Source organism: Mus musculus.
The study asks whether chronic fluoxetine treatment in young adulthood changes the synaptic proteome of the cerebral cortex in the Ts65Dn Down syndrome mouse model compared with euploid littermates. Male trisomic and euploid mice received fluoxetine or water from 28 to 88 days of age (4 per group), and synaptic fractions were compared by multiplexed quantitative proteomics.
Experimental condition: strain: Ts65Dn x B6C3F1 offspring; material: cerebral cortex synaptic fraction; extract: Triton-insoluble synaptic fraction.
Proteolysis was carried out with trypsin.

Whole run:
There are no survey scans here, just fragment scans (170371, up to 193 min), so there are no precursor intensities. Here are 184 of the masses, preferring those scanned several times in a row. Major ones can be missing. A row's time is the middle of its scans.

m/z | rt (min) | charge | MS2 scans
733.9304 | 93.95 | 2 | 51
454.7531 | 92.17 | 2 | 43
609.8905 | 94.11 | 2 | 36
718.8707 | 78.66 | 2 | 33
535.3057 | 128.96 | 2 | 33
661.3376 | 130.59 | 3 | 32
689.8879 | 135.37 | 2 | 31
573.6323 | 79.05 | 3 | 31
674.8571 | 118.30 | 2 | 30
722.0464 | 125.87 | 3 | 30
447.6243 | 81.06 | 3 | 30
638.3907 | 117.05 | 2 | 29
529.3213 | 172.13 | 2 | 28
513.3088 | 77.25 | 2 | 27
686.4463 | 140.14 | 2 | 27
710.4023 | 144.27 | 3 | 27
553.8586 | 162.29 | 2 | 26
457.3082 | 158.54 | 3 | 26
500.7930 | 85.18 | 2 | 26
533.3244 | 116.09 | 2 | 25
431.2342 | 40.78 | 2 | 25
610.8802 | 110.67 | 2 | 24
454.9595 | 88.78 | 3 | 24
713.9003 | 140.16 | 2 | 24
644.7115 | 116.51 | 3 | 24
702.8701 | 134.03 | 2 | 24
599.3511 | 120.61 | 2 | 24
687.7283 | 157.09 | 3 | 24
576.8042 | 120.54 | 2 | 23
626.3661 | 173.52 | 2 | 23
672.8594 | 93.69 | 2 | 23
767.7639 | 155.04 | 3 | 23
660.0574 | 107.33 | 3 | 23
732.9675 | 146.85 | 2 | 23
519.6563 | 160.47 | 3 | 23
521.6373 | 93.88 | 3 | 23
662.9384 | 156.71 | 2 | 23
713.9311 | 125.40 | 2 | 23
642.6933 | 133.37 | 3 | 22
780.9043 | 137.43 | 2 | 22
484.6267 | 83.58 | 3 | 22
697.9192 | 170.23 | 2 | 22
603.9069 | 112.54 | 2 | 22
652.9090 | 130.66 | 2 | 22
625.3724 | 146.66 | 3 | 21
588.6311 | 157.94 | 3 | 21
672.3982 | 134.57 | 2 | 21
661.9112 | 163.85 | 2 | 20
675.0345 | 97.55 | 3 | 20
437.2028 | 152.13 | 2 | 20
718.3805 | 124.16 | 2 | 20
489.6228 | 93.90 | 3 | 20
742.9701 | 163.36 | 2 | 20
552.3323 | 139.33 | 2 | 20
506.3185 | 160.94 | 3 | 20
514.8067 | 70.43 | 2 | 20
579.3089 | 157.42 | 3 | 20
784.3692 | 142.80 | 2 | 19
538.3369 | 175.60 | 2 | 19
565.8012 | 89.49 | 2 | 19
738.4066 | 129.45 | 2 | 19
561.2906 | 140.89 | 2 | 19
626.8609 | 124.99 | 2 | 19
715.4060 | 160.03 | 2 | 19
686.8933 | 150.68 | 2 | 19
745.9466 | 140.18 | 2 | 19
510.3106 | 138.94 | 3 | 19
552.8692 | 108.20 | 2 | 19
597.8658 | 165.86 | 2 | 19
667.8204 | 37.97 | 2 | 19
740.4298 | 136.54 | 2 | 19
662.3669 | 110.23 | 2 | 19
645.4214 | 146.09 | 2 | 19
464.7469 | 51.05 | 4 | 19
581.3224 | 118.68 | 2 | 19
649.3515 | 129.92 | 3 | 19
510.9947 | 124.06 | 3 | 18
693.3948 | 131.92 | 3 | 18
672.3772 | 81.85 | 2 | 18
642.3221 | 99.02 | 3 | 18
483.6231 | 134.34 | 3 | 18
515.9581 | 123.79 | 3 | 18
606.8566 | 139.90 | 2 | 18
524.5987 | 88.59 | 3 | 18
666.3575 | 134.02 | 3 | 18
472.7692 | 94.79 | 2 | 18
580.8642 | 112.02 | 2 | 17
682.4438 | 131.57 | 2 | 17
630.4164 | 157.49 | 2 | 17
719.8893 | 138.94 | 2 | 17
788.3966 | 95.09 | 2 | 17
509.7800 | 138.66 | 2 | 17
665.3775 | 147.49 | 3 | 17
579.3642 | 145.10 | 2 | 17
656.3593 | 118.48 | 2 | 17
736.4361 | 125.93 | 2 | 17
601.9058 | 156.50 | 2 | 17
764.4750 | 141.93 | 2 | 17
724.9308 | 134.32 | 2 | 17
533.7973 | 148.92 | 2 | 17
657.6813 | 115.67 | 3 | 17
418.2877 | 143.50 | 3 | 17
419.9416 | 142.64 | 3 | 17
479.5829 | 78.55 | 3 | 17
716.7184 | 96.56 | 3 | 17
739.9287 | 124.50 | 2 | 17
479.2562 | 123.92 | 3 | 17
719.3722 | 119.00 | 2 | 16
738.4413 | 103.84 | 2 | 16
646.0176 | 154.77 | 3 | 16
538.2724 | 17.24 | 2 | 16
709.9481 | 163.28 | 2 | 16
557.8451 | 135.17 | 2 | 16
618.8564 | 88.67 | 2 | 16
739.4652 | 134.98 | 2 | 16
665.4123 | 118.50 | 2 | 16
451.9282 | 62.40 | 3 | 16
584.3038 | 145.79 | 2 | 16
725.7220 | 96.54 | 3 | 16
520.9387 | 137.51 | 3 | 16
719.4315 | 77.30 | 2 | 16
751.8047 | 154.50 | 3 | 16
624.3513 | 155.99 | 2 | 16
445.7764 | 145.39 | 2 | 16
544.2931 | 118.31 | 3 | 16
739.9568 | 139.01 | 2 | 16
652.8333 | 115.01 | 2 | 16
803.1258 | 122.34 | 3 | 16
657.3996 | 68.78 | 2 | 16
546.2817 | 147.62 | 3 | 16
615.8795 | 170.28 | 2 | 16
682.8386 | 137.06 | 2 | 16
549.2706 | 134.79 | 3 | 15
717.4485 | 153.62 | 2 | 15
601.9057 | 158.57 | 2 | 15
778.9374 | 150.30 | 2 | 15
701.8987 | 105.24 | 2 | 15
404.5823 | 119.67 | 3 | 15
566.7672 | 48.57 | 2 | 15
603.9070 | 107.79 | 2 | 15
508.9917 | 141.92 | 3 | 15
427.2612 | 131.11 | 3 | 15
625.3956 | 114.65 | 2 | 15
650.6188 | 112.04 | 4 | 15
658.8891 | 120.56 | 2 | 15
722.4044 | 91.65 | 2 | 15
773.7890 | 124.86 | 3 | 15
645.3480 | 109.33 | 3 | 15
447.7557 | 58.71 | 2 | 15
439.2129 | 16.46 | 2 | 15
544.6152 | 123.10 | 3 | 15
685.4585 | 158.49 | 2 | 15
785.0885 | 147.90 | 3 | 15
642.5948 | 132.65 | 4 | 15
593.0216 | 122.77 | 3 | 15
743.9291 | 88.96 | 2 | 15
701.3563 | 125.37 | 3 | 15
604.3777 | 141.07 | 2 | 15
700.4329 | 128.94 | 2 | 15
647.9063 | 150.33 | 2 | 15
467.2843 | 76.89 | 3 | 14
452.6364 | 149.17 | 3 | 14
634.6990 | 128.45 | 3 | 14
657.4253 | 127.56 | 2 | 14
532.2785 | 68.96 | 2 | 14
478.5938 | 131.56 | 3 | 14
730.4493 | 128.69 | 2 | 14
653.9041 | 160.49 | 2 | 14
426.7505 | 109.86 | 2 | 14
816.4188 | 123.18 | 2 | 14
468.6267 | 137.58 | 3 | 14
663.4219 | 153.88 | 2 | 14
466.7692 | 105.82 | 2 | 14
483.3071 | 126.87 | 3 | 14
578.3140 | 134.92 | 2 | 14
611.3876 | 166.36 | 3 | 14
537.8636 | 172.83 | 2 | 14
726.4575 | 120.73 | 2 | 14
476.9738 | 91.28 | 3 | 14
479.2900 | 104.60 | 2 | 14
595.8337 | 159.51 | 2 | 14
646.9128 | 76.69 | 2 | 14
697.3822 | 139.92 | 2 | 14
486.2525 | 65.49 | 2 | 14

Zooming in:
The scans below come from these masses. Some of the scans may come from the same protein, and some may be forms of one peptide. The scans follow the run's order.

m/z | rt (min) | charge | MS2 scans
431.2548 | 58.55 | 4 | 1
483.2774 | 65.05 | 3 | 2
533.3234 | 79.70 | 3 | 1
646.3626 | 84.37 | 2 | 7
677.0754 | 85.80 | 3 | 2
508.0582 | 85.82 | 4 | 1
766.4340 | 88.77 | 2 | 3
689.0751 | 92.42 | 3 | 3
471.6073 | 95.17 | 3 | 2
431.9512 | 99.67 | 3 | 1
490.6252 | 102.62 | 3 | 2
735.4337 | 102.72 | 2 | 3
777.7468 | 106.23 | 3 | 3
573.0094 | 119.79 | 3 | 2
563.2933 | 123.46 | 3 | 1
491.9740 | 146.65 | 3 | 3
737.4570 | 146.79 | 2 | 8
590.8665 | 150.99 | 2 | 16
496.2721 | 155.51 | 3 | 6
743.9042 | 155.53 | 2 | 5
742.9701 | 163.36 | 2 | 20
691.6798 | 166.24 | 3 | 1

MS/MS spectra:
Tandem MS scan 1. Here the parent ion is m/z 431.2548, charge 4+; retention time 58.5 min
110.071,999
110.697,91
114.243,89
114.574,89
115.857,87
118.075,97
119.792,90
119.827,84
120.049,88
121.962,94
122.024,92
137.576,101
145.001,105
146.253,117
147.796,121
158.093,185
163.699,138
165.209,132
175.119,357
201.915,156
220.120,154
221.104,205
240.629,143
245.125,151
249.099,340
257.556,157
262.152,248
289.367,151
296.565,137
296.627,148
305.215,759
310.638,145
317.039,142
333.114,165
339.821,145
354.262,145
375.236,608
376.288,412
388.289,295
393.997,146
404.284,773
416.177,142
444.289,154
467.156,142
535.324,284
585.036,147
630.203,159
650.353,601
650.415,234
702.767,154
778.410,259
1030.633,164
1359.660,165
Rank 1: [TMTpro]-VMDQHK[TMTpro]LSR (confidence 0.99)
Assignments: imm H (110.071); y1-17 (158.093); y1 (175.119); y2-17 (245.125); y2 (262.152); cleaved tag (305.215); y3 (375.236); a1 (376.288); b1 (404.284); b2 (535.324); b3 (650.353); b4 (778.410)

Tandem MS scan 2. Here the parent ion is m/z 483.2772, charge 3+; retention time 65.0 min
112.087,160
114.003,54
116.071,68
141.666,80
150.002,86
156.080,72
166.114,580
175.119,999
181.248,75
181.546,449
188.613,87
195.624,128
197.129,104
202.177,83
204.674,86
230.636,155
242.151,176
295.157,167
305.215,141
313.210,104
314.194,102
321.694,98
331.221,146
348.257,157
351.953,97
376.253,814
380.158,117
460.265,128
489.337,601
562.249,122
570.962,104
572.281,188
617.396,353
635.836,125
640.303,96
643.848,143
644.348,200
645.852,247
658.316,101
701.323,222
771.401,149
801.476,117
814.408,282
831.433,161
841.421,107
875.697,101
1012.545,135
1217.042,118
Rank 1: [TMTpro]-ALQLEEERR (confidence 0.95)
Assignments: imm R-17 (112.087); y2^2 (166.114); y1 (175.119); y3^2 (230.636); internal LQ (242.151); y4^2 (295.157); cleaved tag (305.215); y2-18 (313.210); y2-17 (314.194); y2 (331.221); a1 (348.257); b1 (376.253); y3 (460.265); b2 (489.337); y4-17 (572.281); b3 (617.396); y5-17 (701.323); y6-17 (814.408); y6 (831.433)

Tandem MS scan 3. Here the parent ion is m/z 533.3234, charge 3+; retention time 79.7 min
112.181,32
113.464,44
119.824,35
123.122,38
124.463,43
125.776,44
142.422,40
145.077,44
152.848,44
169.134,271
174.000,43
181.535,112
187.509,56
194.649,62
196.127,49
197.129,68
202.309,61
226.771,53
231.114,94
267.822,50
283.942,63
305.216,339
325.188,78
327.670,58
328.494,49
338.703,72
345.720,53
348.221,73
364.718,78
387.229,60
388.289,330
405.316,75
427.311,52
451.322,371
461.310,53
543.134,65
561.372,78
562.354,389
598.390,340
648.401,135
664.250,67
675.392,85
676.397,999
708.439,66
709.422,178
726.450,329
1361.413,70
Rank 1: K[TMTpro]ENPVQFK[TMTpro] (confidence 0.90)
Assignments: internal PV-28 (169.134); internal PV (197.129); cleaved tag (305.216); internal PVQ (325.188); b3^2 (338.703); b4^2 (387.229); a1 (405.316); y1 (451.322); b2 (562.354); y2 (598.390); a3 (648.401); b3 (676.397); y3-18 (708.439); y3-17 (709.422); y3 (726.450)

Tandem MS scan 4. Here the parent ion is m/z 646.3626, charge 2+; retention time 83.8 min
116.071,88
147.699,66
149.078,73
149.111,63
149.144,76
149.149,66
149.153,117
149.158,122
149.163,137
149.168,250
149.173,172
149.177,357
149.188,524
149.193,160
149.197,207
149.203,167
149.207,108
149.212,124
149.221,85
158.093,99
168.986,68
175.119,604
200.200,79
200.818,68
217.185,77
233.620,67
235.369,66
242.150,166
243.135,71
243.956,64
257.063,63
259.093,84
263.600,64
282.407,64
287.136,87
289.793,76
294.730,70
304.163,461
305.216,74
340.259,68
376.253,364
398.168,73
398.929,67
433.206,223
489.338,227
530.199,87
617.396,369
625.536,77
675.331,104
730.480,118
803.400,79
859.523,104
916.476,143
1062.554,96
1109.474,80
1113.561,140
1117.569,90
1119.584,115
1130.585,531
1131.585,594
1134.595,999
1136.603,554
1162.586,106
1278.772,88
Relative to scan 2, the neutral mass is about 156.10 Da lighter. Recurring here: scan 2's b1, b2, b3 and y1. Moved by the same mass: scan 2's y3 to 304.163 (y2 here), y6 to 675.331 (y5 here).
Rank 1: [TMTpro]-ALQLEEER (confidence 0.99)
Assignments: y1-17 (158.093); y1 (175.119); y2-17 (287.136); y2 (304.163); cleaved tag (305.216); b1 (376.253); y3 (433.206); b2 (489.338); b3 (617.396); y5 (675.331); b4 (730.480); y6 (803.400); b5 (859.523); y7 (916.476)

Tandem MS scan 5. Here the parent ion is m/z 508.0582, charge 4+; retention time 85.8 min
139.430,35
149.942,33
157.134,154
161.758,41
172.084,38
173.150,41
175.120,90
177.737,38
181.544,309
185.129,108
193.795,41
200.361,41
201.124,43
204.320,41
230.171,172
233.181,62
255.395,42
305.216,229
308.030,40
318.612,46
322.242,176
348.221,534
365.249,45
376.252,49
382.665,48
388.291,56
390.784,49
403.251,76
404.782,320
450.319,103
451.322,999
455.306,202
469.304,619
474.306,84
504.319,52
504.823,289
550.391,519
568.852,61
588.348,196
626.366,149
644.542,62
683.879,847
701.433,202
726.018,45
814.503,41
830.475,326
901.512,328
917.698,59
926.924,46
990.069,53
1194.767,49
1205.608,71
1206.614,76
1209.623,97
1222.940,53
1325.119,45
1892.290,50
Rank 1: [TMTpro]-AK[TMTpro]EAQDDLVK[TMTpro] (confidence 0.99)
Assignments: cleaved tag (305.216); b1 (376.252); b2^2 (404.782); y1 (451.322); b3^2 (469.304); b4^2 (504.823); y2 (550.391); b5^2 (568.852); b6^2 (626.366); b7^2 (683.879)

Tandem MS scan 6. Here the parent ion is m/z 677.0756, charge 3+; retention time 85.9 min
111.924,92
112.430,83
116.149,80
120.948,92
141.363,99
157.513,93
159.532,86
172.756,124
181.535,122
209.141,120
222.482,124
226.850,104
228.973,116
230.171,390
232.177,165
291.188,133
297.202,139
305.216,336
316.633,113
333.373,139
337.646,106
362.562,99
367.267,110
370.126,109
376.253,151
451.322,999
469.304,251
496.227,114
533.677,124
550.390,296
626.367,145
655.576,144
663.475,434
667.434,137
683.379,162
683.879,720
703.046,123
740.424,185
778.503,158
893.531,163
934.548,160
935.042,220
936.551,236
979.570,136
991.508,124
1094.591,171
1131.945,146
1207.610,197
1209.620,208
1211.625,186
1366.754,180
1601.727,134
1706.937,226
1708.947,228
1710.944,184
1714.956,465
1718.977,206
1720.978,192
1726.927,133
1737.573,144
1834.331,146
Same neutral mass as scan 5, in a different charge state and at about the same time. The peaks in common include that scan's b1, b3^2, b6^2, b7^2, y1 and y2.
Rank 1: [TMTpro]-AK[TMTpro]EAQDDLVK[TMTpro] (confidence 0.99)
Assignments: cleaved tag (305.216); b1 (376.253); y1 (451.322); b3^2 (469.304); y2 (550.390); b6^2 (626.367); y3 (663.475); b7^2 (683.879); b8^2 (740.424); y4 (778.503); y5 (893.531); b7 (1366.754)

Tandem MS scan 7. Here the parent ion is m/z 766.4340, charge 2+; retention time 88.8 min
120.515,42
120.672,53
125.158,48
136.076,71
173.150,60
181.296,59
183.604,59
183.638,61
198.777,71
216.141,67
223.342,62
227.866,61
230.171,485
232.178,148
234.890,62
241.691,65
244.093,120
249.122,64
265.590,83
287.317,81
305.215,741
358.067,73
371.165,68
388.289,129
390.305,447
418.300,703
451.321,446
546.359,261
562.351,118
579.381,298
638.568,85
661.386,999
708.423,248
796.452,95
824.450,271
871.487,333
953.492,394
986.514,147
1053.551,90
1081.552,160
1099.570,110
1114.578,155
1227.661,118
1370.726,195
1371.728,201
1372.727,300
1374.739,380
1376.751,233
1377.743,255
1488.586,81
Rank 1: [TMTpro]-LQDYEQK[TMTpro] (confidence 0.99)
Assignments: imm Y (136.076); internal QD (244.093); cleaved tag (305.215); a1 (390.305); b1 (418.300); y1 (451.321); b2 (546.359); y2-17 (562.351); y2 (579.381); b3 (661.386); y3 (708.423); a4 (796.452); b4 (824.450); y4 (871.487); b5 (953.492); y5 (986.514); a6 (1053.551); b6 (1081.552); y6 (1114.578)

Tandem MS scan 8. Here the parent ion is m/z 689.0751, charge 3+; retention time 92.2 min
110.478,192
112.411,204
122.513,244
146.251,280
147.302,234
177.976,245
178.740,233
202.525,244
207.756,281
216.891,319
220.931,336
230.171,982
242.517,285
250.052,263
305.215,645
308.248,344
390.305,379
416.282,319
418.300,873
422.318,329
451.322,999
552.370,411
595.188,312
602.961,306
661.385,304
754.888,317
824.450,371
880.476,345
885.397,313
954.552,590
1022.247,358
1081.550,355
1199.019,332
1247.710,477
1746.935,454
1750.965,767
Relative to scan 7, the neutral mass is about 533.35 Da heavier. Shared peaks include scan 7's b1, b3, b4, b6 and y1.
Rank 1: [TMTpro]-LQDYEQK[TMTpro]TK[TMTpro] (confidence 0.99)
Assignments: cleaved tag (305.215); a1 (390.305); b1 (418.300); y1 (451.322); y2 (552.370); b3 (661.385); b4 (824.450); b6 (1081.550)

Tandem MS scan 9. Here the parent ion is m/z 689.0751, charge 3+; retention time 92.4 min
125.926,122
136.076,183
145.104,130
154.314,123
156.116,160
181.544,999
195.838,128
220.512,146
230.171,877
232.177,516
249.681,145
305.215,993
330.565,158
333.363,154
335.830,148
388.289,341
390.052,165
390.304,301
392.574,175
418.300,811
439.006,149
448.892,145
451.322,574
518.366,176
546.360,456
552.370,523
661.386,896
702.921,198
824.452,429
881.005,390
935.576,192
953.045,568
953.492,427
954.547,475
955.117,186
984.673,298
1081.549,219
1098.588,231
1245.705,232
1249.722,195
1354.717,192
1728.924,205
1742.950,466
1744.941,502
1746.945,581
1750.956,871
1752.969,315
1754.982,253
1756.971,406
The same precursor as scan 8 and at about the same time. Recurring here: that scan's b1, b3, b4, b6, y1 and y2.
Rank 1: [TMTpro]-LQDYEQK[TMTpro]TK[TMTpro] (confidence 0.99)
Assignments: imm Y (136.076); cleaved tag (305.215); a1 (390.304); b1 (418.300); y1 (451.322); a2 (518.366); b2 (546.360); y2 (552.370); b3 (661.386); y6^2 (702.921); b4 (824.452); b5 (953.492); y3 (984.673); b6 (1081.549)

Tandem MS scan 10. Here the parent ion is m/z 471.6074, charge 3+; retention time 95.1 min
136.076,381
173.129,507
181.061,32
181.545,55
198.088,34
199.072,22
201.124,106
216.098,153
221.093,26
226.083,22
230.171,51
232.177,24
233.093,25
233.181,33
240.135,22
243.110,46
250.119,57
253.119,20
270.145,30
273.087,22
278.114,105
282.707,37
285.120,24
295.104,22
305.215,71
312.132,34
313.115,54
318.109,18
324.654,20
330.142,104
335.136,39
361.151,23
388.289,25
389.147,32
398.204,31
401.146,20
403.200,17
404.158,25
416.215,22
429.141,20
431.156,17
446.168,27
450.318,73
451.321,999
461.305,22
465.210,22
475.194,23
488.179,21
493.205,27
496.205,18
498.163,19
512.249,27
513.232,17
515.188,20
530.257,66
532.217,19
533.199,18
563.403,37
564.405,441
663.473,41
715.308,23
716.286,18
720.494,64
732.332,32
Rank 1: SLSQNYGVLK[TMTpro] (confidence 0.99)
Assignments: imm Y (136.076); a2 (173.129); internal SQ-18 (198.088); b2 (201.124); internal SQ (216.098); internal YG (221.093); internal QN (243.110); internal NY-28 (250.119); b3-18 (270.145); internal NY (278.114); y2^2 (282.707); cleaved tag (305.215); internal SQN-18 (312.132); internal SQN (330.142); internal NYG (335.136); b4-18 (398.204); b4 (416.215); y1 (451.321); internal SQNY (493.205); b5-18 (512.249); b5-17 (513.232); b5 (530.257); y2 (564.405); y3 (663.473); y4 (720.494); b7-18 (732.332)

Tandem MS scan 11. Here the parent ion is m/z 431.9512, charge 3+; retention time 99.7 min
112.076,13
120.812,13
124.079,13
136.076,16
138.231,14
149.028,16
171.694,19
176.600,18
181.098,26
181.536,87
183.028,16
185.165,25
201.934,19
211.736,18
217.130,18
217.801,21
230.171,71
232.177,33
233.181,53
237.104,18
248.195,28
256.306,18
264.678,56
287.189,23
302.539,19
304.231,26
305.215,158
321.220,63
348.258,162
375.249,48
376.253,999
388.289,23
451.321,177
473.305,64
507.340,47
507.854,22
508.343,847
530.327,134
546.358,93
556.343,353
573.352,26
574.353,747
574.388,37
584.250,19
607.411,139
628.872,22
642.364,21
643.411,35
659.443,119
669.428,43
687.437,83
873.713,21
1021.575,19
Rank 1: [TMTpro]-APTIVGK[TMTpro] (confidence 0.98)
Assignments: cleaved tag (305.215); a1 (348.258); b1 (376.253); y1 (451.321); b2 (473.305); y2 (508.343); a3 (546.358); b3-18 (556.343); b3 (574.353); y3 (607.411); a4 (659.443); b4-18 (669.428); b4 (687.437)

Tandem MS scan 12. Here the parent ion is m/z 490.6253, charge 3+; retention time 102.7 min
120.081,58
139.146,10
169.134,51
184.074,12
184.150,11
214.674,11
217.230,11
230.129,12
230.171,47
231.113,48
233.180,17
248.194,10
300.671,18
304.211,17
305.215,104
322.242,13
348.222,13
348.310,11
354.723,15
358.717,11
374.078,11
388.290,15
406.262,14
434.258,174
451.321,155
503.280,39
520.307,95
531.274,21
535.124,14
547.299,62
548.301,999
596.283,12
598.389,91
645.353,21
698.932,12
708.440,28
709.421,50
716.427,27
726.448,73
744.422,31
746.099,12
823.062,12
Relative to scan 3, the neutral mass is about 128.09 Da lighter. Recurring here: that scan's y1, y2 and y3. Moved by the same mass: scan 3's b2 to 434.258 (b1 here), b3 to 548.301 (b2 here).
Rank 1: [TMTpro]-ENPVQFK[TMTpro] (confidence 0.99)
Assignments: imm F (120.081); cleaved tag (305.215); a1 (406.262); b1 (434.258); y1 (451.321); a2 (520.307); b2-17 (531.274); b2 (548.301); y2 (598.389); b3 (645.353); y3-18 (708.440); y3-17 (709.421); a4 (716.427); y3 (726.448); b4 (744.422)

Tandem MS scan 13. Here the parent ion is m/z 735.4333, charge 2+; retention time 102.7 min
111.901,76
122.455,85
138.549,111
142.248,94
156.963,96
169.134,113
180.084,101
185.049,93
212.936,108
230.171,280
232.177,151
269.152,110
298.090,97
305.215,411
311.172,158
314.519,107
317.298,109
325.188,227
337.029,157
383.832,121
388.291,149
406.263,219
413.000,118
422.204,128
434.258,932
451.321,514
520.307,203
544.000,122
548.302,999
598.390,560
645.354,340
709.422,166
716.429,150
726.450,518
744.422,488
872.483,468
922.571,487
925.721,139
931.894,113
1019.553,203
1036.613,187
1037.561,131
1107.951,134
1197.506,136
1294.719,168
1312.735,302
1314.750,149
The same neutral mass as scan 12, at another charge and at about the same time. Recurring here: that scan's b1, b2, b3, b4, y1, y2 and y3.
Rank 1: [TMTpro]-ENPVQFK[TMTpro] (confidence 0.99)
Assignments: cleaved tag (305.215); internal NPV (311.172); internal PVQ (325.188); a1 (406.263); b1 (434.258); y1 (451.321); a2 (520.307); b2 (548.302); y2 (598.390); b3 (645.354); y3-17 (709.422); a4 (716.429); y3 (726.450); b4 (744.422); b5 (872.483); y5 (922.571); b6 (1019.553); y6 (1036.613)

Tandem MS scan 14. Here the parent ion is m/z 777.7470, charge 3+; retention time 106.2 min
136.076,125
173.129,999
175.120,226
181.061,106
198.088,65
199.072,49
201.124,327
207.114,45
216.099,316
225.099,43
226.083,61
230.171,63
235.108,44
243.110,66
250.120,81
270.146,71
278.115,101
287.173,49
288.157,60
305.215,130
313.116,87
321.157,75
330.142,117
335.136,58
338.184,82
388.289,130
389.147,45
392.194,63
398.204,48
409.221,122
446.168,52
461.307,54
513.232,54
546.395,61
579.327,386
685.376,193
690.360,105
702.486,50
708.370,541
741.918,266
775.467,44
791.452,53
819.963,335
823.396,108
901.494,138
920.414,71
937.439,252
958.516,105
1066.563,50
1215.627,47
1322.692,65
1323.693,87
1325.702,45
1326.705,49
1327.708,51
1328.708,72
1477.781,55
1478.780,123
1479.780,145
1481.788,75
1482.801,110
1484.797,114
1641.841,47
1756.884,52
Rank 1: SLSQNYGVLK[TMTpro]NDEGIAYR (confidence 0.99)
Assignments: imm Y (136.076); a2 (173.129); y1 (175.120); internal SQ-18 (198.088); b2 (201.124); internal AY-28 (207.114); internal SQ (216.099); internal AY (235.108); internal QN (243.110); internal NY-28 (250.120); b3-18 (270.146); internal NY (278.115); b3 (288.157); cleaved tag (305.215); y2-17 (321.157); internal SQN (330.142); internal NYG (335.136); y2 (338.184); y3-17 (392.194); b4-18 (398.204); y3 (409.221); b5-17 (513.232); internal LK[TMTpro] (546.395); y5 (579.327); y9^2 (685.376); y6-18 (690.360); internal GVLK[TMTpro] (702.486); y6 (708.370); y10^2 (741.918); internal LK[TMTpro]ND (775.467); y11^2 (791.452); y12^2 (819.963); y7 (823.396); y13^2 (901.494); y8-17 (920.414); y8 (937.439); y14^2 (958.516)

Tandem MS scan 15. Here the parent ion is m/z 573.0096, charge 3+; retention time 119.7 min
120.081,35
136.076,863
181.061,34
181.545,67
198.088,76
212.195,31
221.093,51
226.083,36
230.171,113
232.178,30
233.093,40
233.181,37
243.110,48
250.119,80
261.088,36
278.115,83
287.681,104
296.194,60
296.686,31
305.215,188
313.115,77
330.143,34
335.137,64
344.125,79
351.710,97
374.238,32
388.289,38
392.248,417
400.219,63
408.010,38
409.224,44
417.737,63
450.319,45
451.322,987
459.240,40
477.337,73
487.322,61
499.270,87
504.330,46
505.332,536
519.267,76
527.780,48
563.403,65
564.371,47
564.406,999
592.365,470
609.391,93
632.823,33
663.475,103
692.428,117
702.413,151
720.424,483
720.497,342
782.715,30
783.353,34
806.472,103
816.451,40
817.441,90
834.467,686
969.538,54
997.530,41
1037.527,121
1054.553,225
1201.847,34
Compared with scan 10, the neutral mass is about 304.21 Da heavier. The peaks in common include scan 10's y1, y2, y3 and y4. Moved by the same mass: that scan's b2 to 505.332, b4 to 720.424, b5 to 834.467.
Rank 1: [TMTpro]-SLSQNYGVLK[TMTpro] (confidence 0.99)
Assignments: imm Y (136.076); internal YG (221.093); internal QN (243.110); internal NY-28 (250.119); internal NY (278.115); cleaved tag (305.215); internal SQN (330.143); internal NYG (335.137); b1 (392.248); y1 (451.322); a2 (477.337); b2-18 (487.322); b2 (505.332); a3 (564.371); y2 (564.406); b3 (592.365); y3 (663.475); a4 (692.428); b4-18 (702.413); b4 (720.424); y4 (720.497); a5 (806.472); b5-18 (816.451); b5-17 (817.441); b5 (834.467); a6 (969.538); b6 (997.530); b7-17 (1037.527); b7 (1054.553)

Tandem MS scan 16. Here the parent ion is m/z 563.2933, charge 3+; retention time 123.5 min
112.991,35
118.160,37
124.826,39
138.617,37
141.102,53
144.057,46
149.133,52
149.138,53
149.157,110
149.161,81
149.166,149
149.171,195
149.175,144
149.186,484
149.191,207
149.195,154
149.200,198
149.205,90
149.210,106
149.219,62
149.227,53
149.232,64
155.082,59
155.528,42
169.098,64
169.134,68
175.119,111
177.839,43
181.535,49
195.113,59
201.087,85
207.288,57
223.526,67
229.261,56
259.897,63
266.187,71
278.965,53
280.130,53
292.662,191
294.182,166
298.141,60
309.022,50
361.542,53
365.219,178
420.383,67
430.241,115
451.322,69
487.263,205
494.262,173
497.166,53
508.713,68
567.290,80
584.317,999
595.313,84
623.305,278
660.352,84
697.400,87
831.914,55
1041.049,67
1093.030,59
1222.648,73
Rank 1: [Acetyl]-ASPAPPVAEELPGPASR (confidence 0.99)
Assignments: y1 (175.119); b2 (201.087); b3-18 (280.130); y6^2 (292.662); internal PPV (294.182); b3 (298.141); internal APPV (365.219); y4 (430.241); y5 (487.263); internal PPVAE (494.262); y6-17 (567.290); y6 (584.317); internal PPVAEE (623.305); y13^2 (660.352); y7 (697.400); y12 (1222.648)

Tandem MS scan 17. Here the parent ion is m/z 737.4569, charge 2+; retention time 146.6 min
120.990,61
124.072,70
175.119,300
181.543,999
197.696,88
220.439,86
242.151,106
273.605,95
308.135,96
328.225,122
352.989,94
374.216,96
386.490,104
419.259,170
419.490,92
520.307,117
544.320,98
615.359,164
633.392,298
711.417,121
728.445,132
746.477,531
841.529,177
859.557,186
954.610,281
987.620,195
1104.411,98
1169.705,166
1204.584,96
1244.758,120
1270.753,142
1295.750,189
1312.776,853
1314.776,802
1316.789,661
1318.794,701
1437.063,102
Rank 1: [TMTpro]-NTLLIAGLQAR (confidence 0.99)
Assignments: y1 (175.119); internal IAG (242.151); internal TLL (328.225); y3 (374.216); b1 (419.259); b2 (520.307); y5 (544.320); y6 (615.359); b3 (633.392); y7-17 (711.417); y7 (728.445); b4 (746.477); y8 (841.529); b5 (859.557); y9 (954.610); b7 (987.620)

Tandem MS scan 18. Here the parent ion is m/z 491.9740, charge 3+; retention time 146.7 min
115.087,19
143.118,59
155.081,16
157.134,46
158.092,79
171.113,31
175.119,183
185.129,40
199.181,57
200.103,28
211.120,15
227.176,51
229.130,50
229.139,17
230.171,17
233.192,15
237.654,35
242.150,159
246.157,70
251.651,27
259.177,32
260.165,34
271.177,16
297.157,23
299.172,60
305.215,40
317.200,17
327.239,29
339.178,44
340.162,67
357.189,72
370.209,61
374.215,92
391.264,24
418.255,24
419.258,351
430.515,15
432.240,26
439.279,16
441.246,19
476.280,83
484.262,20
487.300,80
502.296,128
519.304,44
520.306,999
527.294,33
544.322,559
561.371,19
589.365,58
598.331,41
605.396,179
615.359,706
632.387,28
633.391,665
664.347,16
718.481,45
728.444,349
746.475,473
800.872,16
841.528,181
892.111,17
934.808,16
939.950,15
The same neutral mass as scan 17, in a different charge state and at about the same time. Shared peaks include scan 17's b3, b4, y1, y3, y5, y6, y7 and y8.
Rank 1: [TMTpro]-NTLLIAGLQAR (confidence 0.99)
Assignments: internal GL-28 (143.118); internal IA-28 (157.134); y1-17 (158.092); internal GL (171.113); y1 (175.119); internal IA (185.129); internal LL-28 (199.181); internal QA (200.103); internal LL (227.176); y2-17 (229.130); internal LQ (242.150); y2 (246.157); internal GLQ (299.172); cleaved tag (305.215); y3-17 (357.189); internal AGLQ (370.209); y3 (374.215); a1 (391.264); b1 (419.258); y4 (487.300); b2-18 (502.296); b2 (520.306); y5-17 (527.294); y5 (544.322); y6-17 (598.331); a3 (605.396); y6 (615.359); b3 (633.391); a4 (718.481); y7 (728.444); b4 (746.475); y8 (841.528)

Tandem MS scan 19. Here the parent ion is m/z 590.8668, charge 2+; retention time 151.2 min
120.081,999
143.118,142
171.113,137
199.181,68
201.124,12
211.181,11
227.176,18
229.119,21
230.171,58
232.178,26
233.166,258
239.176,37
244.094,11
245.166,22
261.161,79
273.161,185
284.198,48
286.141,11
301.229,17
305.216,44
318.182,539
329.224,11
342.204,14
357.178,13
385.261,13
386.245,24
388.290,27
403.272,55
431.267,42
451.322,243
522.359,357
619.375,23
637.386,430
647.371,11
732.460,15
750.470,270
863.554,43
Rank 1: GLFIIDAK[TMTpro] (confidence 0.99)
Assignments: imm F (120.081); a2 (143.118); b2 (171.113); internal II-28 (199.181); internal ID-28 (201.124); internal II (227.176); internal ID (229.119); internal LF-28 (233.166); internal LF (261.161); cleaved tag (305.216); b3 (318.182); internal IID (342.204); a4 (403.272); b4 (431.267); y1 (451.322); y2 (522.359); y3-18 (619.375); y3 (637.386); y4-18 (732.460); y4 (750.470); y5 (863.554)

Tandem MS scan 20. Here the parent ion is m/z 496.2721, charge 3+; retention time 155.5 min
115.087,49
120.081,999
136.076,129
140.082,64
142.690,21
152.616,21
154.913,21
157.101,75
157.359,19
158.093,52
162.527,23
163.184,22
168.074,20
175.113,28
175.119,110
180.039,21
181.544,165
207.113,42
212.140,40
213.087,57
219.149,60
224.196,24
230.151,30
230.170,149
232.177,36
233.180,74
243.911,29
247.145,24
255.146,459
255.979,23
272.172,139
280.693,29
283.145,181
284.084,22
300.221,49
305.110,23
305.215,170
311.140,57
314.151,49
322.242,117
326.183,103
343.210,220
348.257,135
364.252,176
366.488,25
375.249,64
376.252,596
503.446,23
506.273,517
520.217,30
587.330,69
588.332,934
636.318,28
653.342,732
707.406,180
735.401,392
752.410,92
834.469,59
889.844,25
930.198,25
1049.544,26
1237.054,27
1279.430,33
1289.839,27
Rank 1: [TMTpro]-APDFVFYAPR (confidence 0.99)
Assignments: imm F (120.081); imm Y (136.076); y1-17 (158.093); y1 (175.119); internal PD (213.087); internal FV-28 (219.149); internal FV (247.145); y2-17 (255.146); y2 (272.172); internal FY-28 (283.145); cleaved tag (305.215); internal FY (311.140); y3-17 (326.183); y3 (343.210); a1 (348.257); b1 (376.252); y4 (506.273); b3 (588.332); y5-17 (636.318); y5 (653.342); a4 (707.406); b4 (735.401); y6 (752.410); b5 (834.469)

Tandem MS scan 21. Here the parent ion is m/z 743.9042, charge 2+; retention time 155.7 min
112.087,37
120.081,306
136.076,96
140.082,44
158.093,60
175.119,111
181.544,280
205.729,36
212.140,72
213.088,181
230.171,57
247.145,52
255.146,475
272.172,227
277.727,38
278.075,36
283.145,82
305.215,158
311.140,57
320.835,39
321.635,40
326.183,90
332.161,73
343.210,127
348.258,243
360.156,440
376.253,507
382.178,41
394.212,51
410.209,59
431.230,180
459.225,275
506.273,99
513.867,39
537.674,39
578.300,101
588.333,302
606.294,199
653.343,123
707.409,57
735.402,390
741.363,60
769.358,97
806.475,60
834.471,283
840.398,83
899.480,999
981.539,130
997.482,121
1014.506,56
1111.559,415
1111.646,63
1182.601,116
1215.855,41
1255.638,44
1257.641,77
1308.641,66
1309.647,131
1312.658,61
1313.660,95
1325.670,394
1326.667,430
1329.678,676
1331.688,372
The same neutral mass as scan 20, in a different charge state and at about the same time. The peaks in common include scan 20's b3, b4, b5, y1, y2, y3, y4 and y5.
Rank 1: [TMTpro]-APDFVFYAPR (confidence 0.99)
Assignments: imm R-17 (112.087); imm F (120.081); imm Y (136.076); y1-17 (158.093); y1 (175.119); internal PD (213.088); internal FV (247.145); y2-17 (255.146); y2 (272.172); internal FY-28 (283.145); cleaved tag (305.215); internal FY (311.140); y3-17 (326.183); internal YAP (332.161); y3 (343.210); a1 (348.258); internal PDF (360.156); b1 (376.253); internal FYA (382.178); internal FVF (394.212); internal VFY (410.209); internal PDFV (459.225); y4 (506.273); b3 (588.333); internal PDFVF (606.294); y5 (653.343); a4 (707.409); b4 (735.402); internal PDFVFY (769.358); a5 (806.475); b5 (834.471); y7 (899.480); b6 (981.539); y8-17 (997.482); y8 (1014.506); y9 (1111.559)

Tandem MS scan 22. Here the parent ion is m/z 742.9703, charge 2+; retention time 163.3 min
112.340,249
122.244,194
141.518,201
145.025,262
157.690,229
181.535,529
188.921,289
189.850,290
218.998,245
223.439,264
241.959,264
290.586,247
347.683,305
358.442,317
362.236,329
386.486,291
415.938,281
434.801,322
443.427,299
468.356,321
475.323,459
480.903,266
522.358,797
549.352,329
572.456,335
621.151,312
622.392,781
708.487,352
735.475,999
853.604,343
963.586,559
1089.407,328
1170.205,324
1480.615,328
Relative to scan 19, the neutral mass is about 304.21 Da heavier. The peaks in common include scan 19's y2. Moved by the same mass: that scan's b2 to 475.323, b3 to 622.392, b4 to 735.475.
Rank 1: [TMTpro]-GLFIIDAK[TMTpro] (confidence 0.99)
Assignments: b1 (362.236); b2 (475.323); y2 (522.358); b3 (622.392); b4 (735.475); b6 (963.586)

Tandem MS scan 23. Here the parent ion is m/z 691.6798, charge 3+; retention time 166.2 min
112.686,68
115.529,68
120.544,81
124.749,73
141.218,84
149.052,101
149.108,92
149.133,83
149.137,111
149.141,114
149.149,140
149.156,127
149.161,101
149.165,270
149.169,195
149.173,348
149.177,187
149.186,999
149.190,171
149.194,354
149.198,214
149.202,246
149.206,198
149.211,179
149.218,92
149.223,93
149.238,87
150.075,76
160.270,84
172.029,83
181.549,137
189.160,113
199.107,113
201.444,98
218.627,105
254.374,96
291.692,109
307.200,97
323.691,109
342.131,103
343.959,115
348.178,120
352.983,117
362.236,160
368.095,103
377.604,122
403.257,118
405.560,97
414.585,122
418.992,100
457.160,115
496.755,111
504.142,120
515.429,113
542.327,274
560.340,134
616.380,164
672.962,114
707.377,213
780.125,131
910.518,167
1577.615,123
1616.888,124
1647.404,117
Rank 1: [TMTpro]-GPTM[Oxidation]PDEDFFSLIQR (confidence 0.60)
Assignments: b1 (362.236); b3-18 (542.327); b3 (560.340); y5 (616.380); b4 (707.377); y7 (910.518)

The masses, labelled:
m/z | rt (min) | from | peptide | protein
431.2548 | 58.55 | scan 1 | [TMTpro]-VMDQHK[TMTpro]LSR | Ezr
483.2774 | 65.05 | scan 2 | [TMTpro]-ALQLEEERR | Ezr
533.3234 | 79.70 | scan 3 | K[TMTpro]ENPVQFK[TMTpro] | Ezr
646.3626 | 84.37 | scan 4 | [TMTpro]-ALQLEEER | Ezr
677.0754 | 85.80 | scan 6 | [TMTpro]-AK[TMTpro]EAQDDLVK[TMTpro] | Ezr
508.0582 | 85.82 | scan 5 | [TMTpro]-AK[TMTpro]EAQDDLVK[TMTpro] | Ezr
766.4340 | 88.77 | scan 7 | [TMTpro]-LQDYEQK[TMTpro] | Ezr
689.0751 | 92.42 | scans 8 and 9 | [TMTpro]-LQDYEQK[TMTpro]TK[TMTpro] | Ezr
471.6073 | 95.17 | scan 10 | SLSQNYGVLK[TMTpro] | Prdx2
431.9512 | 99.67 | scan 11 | [TMTpro]-APTIVGK[TMTpro] | Ddost
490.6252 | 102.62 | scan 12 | [TMTpro]-ENPVQFK[TMTpro] | Ezr
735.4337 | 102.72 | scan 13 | [TMTpro]-ENPVQFK[TMTpro] | Ezr
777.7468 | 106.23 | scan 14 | SLSQNYGVLK[TMTpro]NDEGIAYR | Prdx2
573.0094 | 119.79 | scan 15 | [TMTpro]-SLSQNYGVLK[TMTpro] | Prdx2
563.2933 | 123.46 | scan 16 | [Acetyl]-ASPAPPVAEELPGPASR | Gpsm1
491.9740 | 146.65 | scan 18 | [TMTpro]-NTLLIAGLQAR | Ddost
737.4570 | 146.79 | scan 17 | [TMTpro]-NTLLIAGLQAR | Ddost
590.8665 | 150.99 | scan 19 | GLFIIDAK[TMTpro] | Prdx2
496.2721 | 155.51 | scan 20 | [TMTpro]-APDFVFYAPR | Ezr (or a close relative)
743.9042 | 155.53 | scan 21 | [TMTpro]-APDFVFYAPR | Ezr (or a close relative)
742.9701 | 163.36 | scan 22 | [TMTpro]-GLFIIDAK[TMTpro] | Prdx2
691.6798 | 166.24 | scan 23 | [TMTpro]-GPTM[Oxidation]PDEDFFSLIQR (uncertain) | Gpsm1, if the peptide is right

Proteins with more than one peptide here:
- Scans 1, 2, 3, 4, 5, 6, 7, 8, 9, 12, 13, 20 and 21: 9 peptides of Ezrin (Ezr, P26040). These scans cover residues 72-79, 157-165, 264-273, 351-359, 372-380 and 449-458 of its 586 residues. 1 of the peptides could also come from a close relative.
- Scans 10, 14, 15, 19 and 22: 3 peptides of Peroxiredoxin-2 (Prdx2, Q61171). These scans cover residues 110-135 of its 198 residues.
- Scans 11, 17 and 18: 2 peptides of Dolichyl-diphosphooligosaccharide--protein glycosyltransferase 48 kDa subunit (Ddost, O54734). These scans cover residues 168-174 and 225-235 of its 441 residues.